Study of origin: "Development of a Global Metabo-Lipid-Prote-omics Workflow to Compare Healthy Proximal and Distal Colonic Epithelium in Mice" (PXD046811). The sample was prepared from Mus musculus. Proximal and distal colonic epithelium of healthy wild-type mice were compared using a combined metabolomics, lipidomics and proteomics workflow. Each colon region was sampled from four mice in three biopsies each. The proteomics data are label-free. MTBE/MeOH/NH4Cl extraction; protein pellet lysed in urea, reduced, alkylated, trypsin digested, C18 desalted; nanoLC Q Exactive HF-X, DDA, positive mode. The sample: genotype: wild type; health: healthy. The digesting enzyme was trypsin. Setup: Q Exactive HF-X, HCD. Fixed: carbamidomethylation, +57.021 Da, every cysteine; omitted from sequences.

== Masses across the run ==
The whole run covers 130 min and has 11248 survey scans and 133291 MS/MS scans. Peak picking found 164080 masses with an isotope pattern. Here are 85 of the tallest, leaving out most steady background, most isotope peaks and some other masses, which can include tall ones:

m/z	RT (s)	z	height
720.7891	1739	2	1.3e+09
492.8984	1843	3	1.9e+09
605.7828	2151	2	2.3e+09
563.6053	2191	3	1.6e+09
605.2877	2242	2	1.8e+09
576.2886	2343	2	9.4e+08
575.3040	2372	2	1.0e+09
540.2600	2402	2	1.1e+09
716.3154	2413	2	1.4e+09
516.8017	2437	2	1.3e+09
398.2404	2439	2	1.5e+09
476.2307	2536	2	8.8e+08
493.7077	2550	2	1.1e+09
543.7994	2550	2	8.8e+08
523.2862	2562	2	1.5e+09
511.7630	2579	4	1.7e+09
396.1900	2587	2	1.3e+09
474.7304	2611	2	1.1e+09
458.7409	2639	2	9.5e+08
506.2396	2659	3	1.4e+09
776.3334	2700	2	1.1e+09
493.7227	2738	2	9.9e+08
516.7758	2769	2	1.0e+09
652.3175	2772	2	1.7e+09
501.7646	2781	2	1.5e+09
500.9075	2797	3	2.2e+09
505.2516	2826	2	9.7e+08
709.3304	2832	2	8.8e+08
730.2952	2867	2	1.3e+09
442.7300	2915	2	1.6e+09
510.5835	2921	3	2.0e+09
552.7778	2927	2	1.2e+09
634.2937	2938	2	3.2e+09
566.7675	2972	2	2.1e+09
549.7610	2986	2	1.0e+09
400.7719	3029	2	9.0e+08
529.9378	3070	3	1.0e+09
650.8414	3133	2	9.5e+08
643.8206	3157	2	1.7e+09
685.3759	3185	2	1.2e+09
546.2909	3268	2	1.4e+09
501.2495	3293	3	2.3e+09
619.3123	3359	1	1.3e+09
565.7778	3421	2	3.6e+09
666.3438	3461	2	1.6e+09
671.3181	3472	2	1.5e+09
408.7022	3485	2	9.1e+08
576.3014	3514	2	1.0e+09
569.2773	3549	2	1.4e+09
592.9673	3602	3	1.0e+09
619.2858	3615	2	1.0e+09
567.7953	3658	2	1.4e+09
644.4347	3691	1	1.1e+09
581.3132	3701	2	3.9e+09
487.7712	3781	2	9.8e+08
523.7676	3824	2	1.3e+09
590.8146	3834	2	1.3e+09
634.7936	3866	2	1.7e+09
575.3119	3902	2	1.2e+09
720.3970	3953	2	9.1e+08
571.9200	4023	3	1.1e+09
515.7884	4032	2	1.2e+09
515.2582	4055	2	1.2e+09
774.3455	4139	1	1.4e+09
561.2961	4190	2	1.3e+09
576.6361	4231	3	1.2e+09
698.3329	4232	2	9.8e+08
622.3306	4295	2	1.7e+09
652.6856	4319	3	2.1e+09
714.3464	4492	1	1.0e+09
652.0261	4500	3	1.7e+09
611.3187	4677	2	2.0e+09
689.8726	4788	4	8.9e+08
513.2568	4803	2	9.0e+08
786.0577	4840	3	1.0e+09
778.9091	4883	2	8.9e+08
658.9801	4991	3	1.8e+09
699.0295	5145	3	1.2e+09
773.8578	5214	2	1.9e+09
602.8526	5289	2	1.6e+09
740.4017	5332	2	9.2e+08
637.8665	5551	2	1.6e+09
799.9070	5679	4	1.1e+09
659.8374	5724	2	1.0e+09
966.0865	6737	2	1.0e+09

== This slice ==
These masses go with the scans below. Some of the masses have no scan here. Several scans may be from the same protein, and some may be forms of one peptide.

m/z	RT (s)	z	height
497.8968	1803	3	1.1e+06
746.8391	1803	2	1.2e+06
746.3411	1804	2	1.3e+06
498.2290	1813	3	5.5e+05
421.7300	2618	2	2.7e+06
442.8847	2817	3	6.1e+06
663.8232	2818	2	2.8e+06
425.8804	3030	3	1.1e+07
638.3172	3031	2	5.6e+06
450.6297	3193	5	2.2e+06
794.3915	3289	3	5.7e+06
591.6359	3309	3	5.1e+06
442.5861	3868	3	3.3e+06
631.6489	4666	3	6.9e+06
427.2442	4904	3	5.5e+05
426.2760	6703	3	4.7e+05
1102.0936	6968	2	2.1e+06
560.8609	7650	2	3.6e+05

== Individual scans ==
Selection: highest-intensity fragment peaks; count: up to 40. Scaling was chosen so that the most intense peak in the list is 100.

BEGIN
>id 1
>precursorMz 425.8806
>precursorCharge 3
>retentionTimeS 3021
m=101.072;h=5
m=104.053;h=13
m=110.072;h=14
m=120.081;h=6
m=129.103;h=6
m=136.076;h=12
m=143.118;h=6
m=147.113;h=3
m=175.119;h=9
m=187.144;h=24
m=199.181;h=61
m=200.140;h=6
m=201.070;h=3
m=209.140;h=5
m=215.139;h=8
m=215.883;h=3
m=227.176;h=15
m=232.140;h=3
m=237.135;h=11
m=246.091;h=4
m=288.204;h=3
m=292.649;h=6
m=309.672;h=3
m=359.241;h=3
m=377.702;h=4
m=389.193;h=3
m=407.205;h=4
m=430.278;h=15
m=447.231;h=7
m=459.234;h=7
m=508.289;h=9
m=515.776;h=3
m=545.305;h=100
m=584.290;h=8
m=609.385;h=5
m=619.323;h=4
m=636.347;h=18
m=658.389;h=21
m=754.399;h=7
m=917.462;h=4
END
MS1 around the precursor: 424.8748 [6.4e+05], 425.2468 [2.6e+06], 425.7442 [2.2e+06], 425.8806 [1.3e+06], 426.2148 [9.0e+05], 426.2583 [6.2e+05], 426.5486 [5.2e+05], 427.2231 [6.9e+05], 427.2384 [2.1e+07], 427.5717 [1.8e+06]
Likeliest peptide: MNLYGIHSGQR
Conf.: 99%
From: Tenascin XB (Tnxb, A0A5F8MPH8)
Peaks accounted for: immonium Q = 101.07, immonium M = 104.05, immonium H = 110.07, immonium Y = 136.08, y1 = 175.12, b2 = 246.09, y5^2 = 292.65, y7^2 = 377.70, y4 = 447.23, y8^2 = 459.23, y9^2 = 515.78, y5 = 584.29, y7 = 754.40, y8 = 917.46

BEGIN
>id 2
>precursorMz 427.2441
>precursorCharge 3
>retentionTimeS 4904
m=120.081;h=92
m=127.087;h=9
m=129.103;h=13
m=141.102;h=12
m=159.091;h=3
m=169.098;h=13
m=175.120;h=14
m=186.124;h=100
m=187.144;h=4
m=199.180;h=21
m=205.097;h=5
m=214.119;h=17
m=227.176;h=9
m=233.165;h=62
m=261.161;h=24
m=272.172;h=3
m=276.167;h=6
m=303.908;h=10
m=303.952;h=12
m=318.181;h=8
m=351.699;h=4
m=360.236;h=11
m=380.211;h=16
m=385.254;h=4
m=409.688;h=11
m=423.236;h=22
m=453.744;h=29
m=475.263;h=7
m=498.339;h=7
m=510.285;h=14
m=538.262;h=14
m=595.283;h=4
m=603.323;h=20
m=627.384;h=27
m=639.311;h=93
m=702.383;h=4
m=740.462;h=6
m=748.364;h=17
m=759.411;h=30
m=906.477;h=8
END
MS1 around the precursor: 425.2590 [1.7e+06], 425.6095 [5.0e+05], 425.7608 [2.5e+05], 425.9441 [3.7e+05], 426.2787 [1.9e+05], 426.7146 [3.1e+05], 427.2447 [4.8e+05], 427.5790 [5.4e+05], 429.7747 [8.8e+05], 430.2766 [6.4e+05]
Likeliest peptide: FLLFGVQDGKR
Conf.: 99%
From: Tenascin XB (Tnxb, A0A5F8MPH8)
Peaks accounted for: immonium F = 120.08, y1 = 175.12, internal GK = 186.12, internal LL-CO = 199.18, internal FG = 205.10, internal LL = 227.18, a2 = 233.17, b2 = 261.16, internal LFG = 318.18, y6^2 = 351.70, y3 = 360.24, y7^2 = 380.21, y8^2 = 453.74, y4 = 475.26, y9^2 = 510.29, y5 = 603.32, y7 = 759.41, y8 = 906.48

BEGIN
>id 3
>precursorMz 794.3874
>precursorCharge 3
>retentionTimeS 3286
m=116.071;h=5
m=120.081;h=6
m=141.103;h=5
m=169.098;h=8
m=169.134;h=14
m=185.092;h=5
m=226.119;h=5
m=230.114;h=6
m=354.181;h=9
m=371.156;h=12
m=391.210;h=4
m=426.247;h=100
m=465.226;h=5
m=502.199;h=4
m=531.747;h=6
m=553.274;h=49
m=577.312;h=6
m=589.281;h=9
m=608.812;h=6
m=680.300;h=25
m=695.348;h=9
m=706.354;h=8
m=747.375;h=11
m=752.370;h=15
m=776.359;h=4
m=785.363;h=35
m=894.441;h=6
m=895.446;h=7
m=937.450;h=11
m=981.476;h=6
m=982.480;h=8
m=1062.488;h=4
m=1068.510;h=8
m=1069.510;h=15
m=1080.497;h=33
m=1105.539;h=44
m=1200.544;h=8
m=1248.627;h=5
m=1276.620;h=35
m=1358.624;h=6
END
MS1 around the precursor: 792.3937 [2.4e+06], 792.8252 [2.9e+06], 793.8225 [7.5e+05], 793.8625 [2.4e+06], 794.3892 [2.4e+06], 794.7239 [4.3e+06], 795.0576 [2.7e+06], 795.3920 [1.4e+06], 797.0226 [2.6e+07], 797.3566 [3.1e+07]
Likeliest peptide: HGPVSVEGTTDPVPAGQGPGDPGPR
Conf.: 90%
From: Tenascin XB (Tnxb, A0A5F8MPH8)
Peaks accounted for: internal PA-CO = 141.10, internal PA = 169.10, internal PAG = 226.12, internal PAGQ = 354.18, b4 = 391.21, y4 = 426.25, b11-H2O^2 = 531.75, y12^2 = 553.27, b6 = 577.31, b12^2 = 589.28, y7 = 695.35, b7 = 706.35, y8 = 752.37, y10 = 937.45, b11-H2O = 1062.49, b11 = 1080.50, y12 = 1105.54, a13 = 1248.63, b13 = 1276.62
Further peaks fit a co-eluting peptide: QTSAMSSFGGTGGGSVR [z=2] - b2 = 230.11, y9 = 747.38, y10 = 894.44, y11 = 981.48, y12 = 1068.51

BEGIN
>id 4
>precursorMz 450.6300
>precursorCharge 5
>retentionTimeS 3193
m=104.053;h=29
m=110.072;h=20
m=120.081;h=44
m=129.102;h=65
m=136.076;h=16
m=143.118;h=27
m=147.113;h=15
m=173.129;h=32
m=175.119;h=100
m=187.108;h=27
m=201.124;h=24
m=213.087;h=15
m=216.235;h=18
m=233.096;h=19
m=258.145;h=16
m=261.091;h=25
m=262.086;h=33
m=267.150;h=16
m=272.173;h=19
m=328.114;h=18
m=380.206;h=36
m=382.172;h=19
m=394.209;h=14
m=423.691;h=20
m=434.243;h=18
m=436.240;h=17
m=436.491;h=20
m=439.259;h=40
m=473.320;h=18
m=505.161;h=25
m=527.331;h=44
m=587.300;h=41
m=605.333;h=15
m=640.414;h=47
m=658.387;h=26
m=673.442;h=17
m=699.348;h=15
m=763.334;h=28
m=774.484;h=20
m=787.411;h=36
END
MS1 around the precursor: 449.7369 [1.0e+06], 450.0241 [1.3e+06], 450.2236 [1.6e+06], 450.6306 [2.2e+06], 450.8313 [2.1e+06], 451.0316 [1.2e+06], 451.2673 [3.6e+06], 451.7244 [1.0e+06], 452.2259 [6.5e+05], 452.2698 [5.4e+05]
Likeliest peptide: VPGHEDQVTISGLEPDHKYK
Conf.: 60%
From: Tenascin XB (Tnxb, A0A5F8MPH8), if the peptide is right
Peaks accounted for: immonium H = 110.07, y1-H2O = 129.10, immonium Y = 136.08, y1 = 147.11, b7^2 = 382.17, y6^2 = 394.21, y10^2 = 587.30, b7 = 763.33, y6 = 787.41

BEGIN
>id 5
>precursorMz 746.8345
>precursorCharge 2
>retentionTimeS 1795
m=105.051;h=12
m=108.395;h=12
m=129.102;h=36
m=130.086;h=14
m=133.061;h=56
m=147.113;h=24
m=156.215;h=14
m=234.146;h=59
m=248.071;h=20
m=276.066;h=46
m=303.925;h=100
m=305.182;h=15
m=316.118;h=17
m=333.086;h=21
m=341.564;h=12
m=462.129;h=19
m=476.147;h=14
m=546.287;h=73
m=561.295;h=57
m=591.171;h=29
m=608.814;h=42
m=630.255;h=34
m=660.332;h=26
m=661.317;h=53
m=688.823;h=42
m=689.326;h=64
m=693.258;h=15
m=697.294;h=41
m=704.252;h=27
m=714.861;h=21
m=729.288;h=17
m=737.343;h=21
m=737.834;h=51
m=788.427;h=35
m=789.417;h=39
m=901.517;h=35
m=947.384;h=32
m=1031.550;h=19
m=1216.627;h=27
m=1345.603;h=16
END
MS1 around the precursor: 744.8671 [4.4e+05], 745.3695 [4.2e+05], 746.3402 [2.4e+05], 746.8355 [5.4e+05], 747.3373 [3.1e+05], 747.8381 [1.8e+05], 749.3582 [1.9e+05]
Likeliest peptide: DCGEELKN[Deamidated]GPSASK
Conf.: 75%
Other candidates: DCGEELKNGPSASK at M+1 (prob. 25%)
Deamidation and a 13C precursor both add about 1 Da.
From: Tenascin XB (Tnxb, A0A5F8MPH8)
Fragments explained for the leading candidate: y1-H2O = 129.10, y1-NH3 = 130.09, y1 = 147.11, y2 = 234.15, a2 = 248.07, b2 = 276.07, y3 = 305.18, b3 = 333.09, b4 = 462.13, internal CGEE = 476.15, y6 = 546.29, b5 = 591.17, b12^2 = 630.26, y7 = 661.32, y13^2 = 689.33, b6 = 704.25, parent-H2O^2 = 737.83, y8 = 789.42, b8 = 947.38, y10 = 1031.55

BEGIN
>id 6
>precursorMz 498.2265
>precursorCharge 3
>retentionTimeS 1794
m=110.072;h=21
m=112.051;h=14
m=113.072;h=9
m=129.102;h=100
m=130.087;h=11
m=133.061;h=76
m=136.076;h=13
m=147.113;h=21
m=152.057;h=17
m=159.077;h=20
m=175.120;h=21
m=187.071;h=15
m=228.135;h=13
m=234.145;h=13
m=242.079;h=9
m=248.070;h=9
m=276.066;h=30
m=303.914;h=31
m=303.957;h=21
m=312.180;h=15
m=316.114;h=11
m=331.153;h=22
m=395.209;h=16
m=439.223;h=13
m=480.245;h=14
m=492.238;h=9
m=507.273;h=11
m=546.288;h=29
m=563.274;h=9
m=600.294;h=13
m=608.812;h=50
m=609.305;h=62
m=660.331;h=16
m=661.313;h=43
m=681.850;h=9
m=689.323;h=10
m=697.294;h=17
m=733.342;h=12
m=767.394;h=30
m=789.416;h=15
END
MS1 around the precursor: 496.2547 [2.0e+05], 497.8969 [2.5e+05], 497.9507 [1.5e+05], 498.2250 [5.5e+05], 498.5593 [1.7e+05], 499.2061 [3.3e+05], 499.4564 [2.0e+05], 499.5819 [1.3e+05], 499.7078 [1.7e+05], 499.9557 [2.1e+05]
Likeliest peptide: DCGEELKN[Deamidated]GPSASK
Conf.: 98%
From: Tenascin XB (Tnxb, A0A5F8MPH8)
Peaks accounted for: y1-H2O = 129.10, y1-NH3 = 130.09, y1 = 147.11, y2 = 234.15, a2 = 248.07, b2 = 276.07, internal GEE = 316.11, y8^2 = 395.21, y10-H2O^2 = 507.27, y6 = 546.29, y12-H2O^2 = 600.29, y12^2 = 609.31, y7 = 661.31, y13^2 = 689.32, y8 = 789.42

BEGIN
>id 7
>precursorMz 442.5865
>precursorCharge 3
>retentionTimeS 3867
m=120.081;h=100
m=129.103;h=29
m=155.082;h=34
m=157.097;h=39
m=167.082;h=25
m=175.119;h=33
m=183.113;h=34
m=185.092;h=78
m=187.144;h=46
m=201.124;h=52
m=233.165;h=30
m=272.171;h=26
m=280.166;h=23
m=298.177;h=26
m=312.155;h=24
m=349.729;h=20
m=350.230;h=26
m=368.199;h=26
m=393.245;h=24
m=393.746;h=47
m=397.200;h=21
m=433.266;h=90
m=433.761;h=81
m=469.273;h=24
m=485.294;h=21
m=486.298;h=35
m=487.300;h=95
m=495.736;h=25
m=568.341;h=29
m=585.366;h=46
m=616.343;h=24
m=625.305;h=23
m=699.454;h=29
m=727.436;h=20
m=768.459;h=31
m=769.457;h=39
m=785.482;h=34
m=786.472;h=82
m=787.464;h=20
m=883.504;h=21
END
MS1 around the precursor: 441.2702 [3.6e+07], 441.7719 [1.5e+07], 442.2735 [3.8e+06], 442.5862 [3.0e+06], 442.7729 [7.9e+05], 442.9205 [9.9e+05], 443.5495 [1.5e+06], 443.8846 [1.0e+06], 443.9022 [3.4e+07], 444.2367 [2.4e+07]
Likeliest peptide: EVTIPGLEPSRK
Conf.: 90%
From: Tenascin XB (Tnxb, A0A5F8MPH8)
Peaks accounted for: y1-H2O = 129.10, a2 = 201.12, b3-H2O = 312.16, y4 = 487.30, y5 = 616.34, y8 = 883.50

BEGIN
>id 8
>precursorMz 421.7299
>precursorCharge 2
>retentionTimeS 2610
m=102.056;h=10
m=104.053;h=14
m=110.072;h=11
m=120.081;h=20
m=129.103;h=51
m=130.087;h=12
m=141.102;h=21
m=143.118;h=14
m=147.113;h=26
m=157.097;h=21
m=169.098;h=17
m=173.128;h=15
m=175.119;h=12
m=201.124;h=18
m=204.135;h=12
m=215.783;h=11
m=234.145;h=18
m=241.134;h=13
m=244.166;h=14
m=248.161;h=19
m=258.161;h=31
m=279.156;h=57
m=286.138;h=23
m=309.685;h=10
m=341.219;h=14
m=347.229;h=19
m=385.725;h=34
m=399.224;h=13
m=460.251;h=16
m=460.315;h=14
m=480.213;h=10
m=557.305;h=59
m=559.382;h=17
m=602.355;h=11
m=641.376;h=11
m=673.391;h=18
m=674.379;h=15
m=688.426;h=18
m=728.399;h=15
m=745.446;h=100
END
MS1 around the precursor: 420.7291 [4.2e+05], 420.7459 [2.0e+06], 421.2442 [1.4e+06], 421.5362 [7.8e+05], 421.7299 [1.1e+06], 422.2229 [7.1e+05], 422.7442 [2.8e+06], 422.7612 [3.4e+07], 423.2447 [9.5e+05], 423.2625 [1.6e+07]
Likeliest peptide: WVPPTSR
Conf.: 90%
From: Tenascin XB (Tnxb, A0A5F8MPH8)
Peaks accounted for: y1 = 175.12, a2 = 258.16, y5^2 = 279.16, internal PTS = 286.14, y4 = 460.25, y5 = 557.31

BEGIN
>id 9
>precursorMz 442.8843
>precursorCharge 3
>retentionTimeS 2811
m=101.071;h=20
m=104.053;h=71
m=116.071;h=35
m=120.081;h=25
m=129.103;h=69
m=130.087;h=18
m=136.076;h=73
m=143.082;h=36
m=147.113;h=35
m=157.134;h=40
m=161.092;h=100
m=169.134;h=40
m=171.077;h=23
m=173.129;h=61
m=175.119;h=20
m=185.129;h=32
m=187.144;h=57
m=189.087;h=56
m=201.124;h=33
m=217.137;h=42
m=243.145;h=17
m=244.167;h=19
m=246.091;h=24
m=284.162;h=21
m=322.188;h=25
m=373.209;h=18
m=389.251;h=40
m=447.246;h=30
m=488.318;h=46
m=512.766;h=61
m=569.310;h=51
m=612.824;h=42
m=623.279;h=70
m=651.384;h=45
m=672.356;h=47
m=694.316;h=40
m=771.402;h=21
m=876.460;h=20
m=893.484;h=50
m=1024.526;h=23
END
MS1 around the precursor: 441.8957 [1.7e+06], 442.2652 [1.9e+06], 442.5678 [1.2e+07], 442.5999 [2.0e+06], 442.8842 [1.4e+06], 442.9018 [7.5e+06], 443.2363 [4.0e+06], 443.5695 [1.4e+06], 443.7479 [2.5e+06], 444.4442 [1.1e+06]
Likeliest peptide: MNLYGLHEGHR
Conf.: 50%
From: Tenascin XB (Tnxb, A0A5F8MPH8), if the peptide is right
Peaks accounted for: immonium M = 104.05, immonium Y = 136.08, y1 = 175.12, b2 = 246.09
Further peaks fit a co-eluting peptide: TSLMNQYVNKK [z=3] - y1 = 147.11, b2 = 189.09, y3 = 389.25, y4 = 488.32, y5 = 651.38, y7 = 893.48, y8 = 1024.53

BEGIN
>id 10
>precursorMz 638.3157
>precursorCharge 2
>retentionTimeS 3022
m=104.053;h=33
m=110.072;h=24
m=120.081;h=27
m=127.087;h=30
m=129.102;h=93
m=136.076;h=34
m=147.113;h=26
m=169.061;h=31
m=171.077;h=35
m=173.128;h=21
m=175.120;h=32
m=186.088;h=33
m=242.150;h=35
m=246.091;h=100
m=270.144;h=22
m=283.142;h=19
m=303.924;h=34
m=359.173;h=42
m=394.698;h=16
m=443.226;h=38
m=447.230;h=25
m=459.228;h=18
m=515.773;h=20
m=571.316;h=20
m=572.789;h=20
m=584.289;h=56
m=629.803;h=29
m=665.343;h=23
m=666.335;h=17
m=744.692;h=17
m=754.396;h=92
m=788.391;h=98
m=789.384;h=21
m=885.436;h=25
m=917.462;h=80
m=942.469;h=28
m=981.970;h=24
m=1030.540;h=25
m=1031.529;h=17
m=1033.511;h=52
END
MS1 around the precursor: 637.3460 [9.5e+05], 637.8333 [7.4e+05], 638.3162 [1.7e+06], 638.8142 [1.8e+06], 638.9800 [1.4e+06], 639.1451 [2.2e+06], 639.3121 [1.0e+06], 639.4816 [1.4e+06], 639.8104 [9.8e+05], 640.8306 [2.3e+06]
Same neutral mass as scan 1, in a different charge state and at about the same time. Shared peaks include that scan's b2, y1, y4, y5, y7, y8, y8^2 and y9^2.
Likeliest peptide: MNLYGIHSGQR
Conf.: 99%
From: Tenascin XB (Tnxb, A0A5F8MPH8)
Peaks accounted for: immonium M = 104.05, immonium H = 110.07, immonium Y = 136.08, y1 = 175.12, internal GQ = 186.09, b2 = 246.09, b3 = 359.17, y4 = 447.23, y8^2 = 459.23, y9^2 = 515.77, y10^2 = 572.79, y5 = 584.29, parent-NH3^2 = 629.80, y7 = 754.40, y8 = 917.46, y9 = 1030.54

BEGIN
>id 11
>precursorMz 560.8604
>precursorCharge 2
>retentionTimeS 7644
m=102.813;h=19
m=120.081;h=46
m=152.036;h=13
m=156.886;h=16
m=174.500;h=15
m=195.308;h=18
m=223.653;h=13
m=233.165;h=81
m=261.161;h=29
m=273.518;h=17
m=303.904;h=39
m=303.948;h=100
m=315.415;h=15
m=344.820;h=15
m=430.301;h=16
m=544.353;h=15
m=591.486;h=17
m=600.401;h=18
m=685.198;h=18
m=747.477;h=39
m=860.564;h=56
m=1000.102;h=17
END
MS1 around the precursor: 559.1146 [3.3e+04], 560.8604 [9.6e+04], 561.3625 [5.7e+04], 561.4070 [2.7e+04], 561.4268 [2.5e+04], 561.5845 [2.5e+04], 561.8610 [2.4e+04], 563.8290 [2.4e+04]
Likeliest peptide: FLLFGLIGLK
Conf.: 90%
From: Tenascin XB (Tnxb, A0A5F8MPH8)
Peaks accounted for: immonium F = 120.08, a2 = 233.17, b2 = 261.16, y4 = 430.30, y6 = 600.40, y7 = 747.48, y8 = 860.56

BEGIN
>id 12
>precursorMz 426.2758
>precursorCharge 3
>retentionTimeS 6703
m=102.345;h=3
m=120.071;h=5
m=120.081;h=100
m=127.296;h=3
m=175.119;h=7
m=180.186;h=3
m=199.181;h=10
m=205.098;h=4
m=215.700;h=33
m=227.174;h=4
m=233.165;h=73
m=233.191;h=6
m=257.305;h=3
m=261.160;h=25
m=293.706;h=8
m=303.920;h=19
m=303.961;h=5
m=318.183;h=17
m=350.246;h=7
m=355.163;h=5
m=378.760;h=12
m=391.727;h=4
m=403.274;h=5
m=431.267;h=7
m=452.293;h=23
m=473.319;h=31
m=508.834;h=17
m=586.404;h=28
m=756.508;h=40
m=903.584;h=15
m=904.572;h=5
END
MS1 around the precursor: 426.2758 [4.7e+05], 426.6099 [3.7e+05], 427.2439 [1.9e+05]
Against scan 11, this peptide measures about 156.10 Da heavier. Shared peaks include scan 11's b2. Shifted by that mass: that scan's y4 to 586.40 (y5 here), y6 to 756.51 (y7 here), y7 to 903.58 (y8 here).
Likeliest peptide: FLLFGLIGLKR
Conf.: 99%
From: Tenascin XB (Tnxb, A0A5F8MPH8)
Peaks accounted for: immonium F = 120.08, y1 = 175.12, internal LL-CO = 199.18, internal FG = 205.10, internal LL = 227.17, a2 = 233.17, b2 = 261.16, y5^2 = 293.71, internal LFG = 318.18, y6^2 = 350.25, y7^2 = 378.76, internal LLFG = 431.27, y8^2 = 452.29, y4 = 473.32, y9^2 = 508.83, y5 = 586.40, y7 = 756.51, y8 = 903.58

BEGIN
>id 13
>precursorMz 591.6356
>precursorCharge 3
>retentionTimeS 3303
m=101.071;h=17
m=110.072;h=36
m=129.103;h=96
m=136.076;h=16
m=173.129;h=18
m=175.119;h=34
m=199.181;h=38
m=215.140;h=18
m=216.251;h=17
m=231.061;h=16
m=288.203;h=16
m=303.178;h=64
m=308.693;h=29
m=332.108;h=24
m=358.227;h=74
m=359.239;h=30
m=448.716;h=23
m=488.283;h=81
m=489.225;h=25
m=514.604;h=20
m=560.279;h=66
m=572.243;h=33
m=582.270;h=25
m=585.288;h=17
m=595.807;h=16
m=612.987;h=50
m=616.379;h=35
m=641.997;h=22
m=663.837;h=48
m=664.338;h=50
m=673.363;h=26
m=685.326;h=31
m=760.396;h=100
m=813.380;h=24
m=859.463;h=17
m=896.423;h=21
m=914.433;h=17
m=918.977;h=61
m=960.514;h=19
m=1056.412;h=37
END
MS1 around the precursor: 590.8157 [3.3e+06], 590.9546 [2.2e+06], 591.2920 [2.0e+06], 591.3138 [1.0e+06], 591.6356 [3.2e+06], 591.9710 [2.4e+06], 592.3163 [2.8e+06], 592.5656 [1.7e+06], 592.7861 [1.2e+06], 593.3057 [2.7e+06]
Likeliest peptide: DRDGQLQTVSLAADQR
Conf.: 99%
From: Tenascin XB (Tnxb, A0A5F8MPH8)
Peaks accounted for: immonium Q = 101.07, y1 = 175.12, y2 = 303.18, b8-H2O^2 = 448.72, y5 = 560.28, b5 = 572.24, y6 = 673.36, b6 = 685.33, y7 = 760.40, b7 = 813.38, y8 = 859.46, b8-H2O = 896.42, b8 = 914.43, y9 = 960.51
Further peaks fit a co-eluting peptide: DDTLHETEDVKEAIR [z=3] - b2 = 231.06, y2 = 288.20, b3 = 332.11, y3 = 359.24, y4 = 488.28, y5 = 616.38, b9 = 1056.41

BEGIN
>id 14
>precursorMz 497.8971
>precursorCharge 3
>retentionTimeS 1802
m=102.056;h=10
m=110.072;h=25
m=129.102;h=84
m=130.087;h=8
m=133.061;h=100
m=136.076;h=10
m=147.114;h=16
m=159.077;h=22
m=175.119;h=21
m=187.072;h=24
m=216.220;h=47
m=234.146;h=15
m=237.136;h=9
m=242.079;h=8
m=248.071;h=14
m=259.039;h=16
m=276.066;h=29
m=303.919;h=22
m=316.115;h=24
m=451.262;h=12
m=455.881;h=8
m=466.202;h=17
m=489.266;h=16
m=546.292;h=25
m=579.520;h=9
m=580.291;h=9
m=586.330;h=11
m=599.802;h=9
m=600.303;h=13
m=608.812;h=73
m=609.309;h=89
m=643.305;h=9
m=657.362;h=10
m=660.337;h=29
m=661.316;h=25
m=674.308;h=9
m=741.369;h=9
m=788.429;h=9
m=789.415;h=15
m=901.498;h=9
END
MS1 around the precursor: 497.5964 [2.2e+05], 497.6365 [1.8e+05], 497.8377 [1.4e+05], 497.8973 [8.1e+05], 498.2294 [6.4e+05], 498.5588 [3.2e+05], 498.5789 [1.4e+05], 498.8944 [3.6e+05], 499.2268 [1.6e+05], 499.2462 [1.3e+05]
Relative to scan 6, the neutral mass is about 0.99 Da lighter. Shared peaks include that scan's b2, y1, y2 and y6. Moved by the same mass, divided by the ion's charge: scan 6's y7 to 660.34, y8 to 788.43, y12^2 to 608.81.
Likeliest peptide: DCGEELKNGPSASK
Conf.: 99%
From: Tenascin XB (Tnxb, A0A5F8MPH8)
Peaks accounted for: immonium E = 102.06, y1-H2O = 129.10, y1-NH3 = 130.09, y1 = 147.11, y2 = 234.15, a2 = 248.07, b2 = 276.07, internal GEE = 316.12, y9^2 = 451.26, y5 = 489.27, y6 = 546.29, y12-H2O^2 = 599.80, y12-NH3^2 = 600.30, y12^2 = 608.81, y12^2 13C = 609.31, y7-NH3 = 643.31, y7 = 660.34, y8 = 788.43, y9 = 901.50

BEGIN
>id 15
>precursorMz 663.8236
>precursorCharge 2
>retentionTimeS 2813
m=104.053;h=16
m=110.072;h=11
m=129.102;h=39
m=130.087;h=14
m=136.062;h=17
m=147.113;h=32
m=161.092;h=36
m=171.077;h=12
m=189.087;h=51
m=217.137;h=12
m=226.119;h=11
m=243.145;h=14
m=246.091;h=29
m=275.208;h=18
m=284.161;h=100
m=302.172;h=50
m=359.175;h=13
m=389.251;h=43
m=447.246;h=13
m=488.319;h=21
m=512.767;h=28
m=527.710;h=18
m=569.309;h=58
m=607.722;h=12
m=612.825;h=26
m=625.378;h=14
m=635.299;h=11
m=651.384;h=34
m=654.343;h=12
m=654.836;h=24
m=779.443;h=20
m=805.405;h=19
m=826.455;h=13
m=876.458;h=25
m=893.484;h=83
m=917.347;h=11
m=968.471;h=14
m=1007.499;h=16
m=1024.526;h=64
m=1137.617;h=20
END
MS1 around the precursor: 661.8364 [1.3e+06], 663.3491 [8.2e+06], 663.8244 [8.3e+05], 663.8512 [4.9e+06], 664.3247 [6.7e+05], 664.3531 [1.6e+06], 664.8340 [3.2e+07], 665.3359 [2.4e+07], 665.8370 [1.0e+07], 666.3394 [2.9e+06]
Likeliest peptide: MNLYGLHEGHR
Conf.: 90%
From: Tenascin XB (Tnxb, A0A5F8MPH8)
Peaks accounted for: immonium M = 104.05, immonium H = 110.07, b2 = 246.09, b3 = 359.18, y5 = 635.30, y7 = 805.41, y8 = 968.47
Further peaks fit a co-eluting peptide: TSLMNQYVNKK [z=2] - y1 = 147.11, b2 = 189.09, y2 = 275.21, b3 = 302.17, y3 = 389.25, y4 = 488.32, y5 = 651.38, y6 = 779.44, y7 = 893.48, y8 = 1024.53

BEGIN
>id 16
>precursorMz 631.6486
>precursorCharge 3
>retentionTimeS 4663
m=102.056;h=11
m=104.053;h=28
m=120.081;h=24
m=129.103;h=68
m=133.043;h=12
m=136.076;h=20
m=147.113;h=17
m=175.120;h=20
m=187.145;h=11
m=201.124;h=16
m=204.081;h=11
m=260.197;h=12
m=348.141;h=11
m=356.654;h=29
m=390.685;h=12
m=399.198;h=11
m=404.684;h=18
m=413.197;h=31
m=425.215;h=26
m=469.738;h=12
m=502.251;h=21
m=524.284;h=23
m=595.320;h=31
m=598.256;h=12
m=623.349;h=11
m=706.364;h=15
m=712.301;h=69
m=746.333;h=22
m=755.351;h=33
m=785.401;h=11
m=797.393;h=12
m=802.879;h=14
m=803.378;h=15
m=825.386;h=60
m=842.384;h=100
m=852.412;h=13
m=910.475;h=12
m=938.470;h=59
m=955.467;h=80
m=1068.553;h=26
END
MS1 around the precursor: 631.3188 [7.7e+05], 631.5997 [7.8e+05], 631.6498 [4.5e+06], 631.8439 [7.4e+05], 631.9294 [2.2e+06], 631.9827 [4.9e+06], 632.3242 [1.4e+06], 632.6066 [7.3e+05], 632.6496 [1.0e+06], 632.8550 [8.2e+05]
Likeliest peptide: DRDPNNLLISCAVSYR
Conf.: 99%
From: Tenascin XB (Tnxb, A0A5F8MPH8)
Peaks accounted for: immonium C(cam) = 133.04, immonium Y = 136.08, y1 = 175.12, internal IS = 201.12, b6-NH3^2 = 348.14, b6^2 = 356.65, b7-NH3^2 = 404.68, b7^2 = 413.20, y3 = 425.22, b8^2 = 469.74, y4 = 524.28, y5 = 595.32, b5 = 598.26, b6 = 712.30, y6 = 755.35, a7 = 797.39, b7 = 825.39, y7 = 842.38, a8 = 910.48, b8 = 938.47, y8 = 955.47, y9 = 1068.55

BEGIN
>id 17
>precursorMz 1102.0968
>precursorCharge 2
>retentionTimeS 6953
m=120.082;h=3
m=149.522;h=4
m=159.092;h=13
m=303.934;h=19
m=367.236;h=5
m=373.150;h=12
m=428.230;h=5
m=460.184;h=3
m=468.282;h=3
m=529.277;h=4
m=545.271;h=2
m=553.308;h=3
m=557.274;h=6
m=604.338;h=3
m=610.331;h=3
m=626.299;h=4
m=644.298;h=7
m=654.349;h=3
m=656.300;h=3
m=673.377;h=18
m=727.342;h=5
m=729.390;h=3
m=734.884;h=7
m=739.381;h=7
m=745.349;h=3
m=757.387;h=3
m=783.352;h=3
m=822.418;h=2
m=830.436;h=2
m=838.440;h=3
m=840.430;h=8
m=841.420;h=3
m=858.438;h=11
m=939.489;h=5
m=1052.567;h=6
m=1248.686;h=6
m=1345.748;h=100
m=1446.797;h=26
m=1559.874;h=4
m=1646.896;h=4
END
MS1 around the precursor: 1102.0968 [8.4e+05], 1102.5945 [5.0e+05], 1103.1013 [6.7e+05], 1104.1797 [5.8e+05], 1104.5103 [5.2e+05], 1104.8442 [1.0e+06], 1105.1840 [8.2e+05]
Likeliest peptide: AIWGESLTPPVLTSFTTGGLR
Conf.: 99%
From: Tenascin XB (Tnxb, A0A5F8MPH8)
Peaks accounted for: immonium F = 120.08, immonium W = 159.09, internal WGE = 373.15, b4 = 428.23, internal WGES = 460.18, a5 = 529.28, b5 = 557.27, y6 = 604.34, b6-H2O = 626.30, b6 = 644.30, y13^2 = 673.38, a7 = 729.39, b7-H2O = 739.38, b7 = 757.39, a8 = 830.44, y8 = 838.44, b8-H2O = 840.43, b8 = 858.44, y9 = 939.49, y10 = 1052.57, y12 = 1248.69, y13 = 1345.75, y14 = 1446.80, y15 = 1559.87, y16 = 1646.90

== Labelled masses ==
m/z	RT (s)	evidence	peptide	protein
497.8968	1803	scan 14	DCGEELKNGPSASK	Tnxb
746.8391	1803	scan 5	DCGEELKN[Deamidated]GPSASK (uncertain)	Tnxb
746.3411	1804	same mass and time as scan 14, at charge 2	DCGEELKNGPSASK	Tnxb
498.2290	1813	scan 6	DCGEELKN[Deamidated]GPSASK	Tnxb
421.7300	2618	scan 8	WVPPTSR	Tnxb
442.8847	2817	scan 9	MNLYGLHEGHR (only a guess)	Tnxb, if the peptide is right
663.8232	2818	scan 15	MNLYGLHEGHR	Tnxb
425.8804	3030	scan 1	MNLYGIHSGQR	Tnxb
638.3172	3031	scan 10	MNLYGIHSGQR	Tnxb
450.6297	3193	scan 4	VPGHEDQVTISGLEPDHKYK (uncertain)	Tnxb, if the peptide is right
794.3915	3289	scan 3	HGPVSVEGTTDPVPAGQGPGDPGPR	Tnxb
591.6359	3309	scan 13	DRDGQLQTVSLAADQR	Tnxb
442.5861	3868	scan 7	EVTIPGLEPSRK	Tnxb
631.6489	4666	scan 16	DRDPNNLLISCAVSYR	Tnxb
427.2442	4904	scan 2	FLLFGVQDGKR	Tnxb
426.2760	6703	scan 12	FLLFGLIGLKR	Tnxb
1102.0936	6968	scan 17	AIWGESLTPPVLTSFTTGGLR	Tnxb
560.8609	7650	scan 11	FLLFGLIGLK	Tnxb

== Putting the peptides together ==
- Scans 1, 2, 3, 5, 6, 7, 8, 10, 11, 12, 13, 14, 15, 16 and 17: 12 peptides of Tenascin XB (Tnxb, A0A5F8MPH8). These scans cover residues 1661-1671, 1769-1779, 1952-1963, 1966-1976, 3537-3547, 3601-3616, 3745-3769, 3888-3894, 4115-4135, 4141-4154 and 4284-4299 of its 4356 residues. Scans 4 and 9 may belong here too.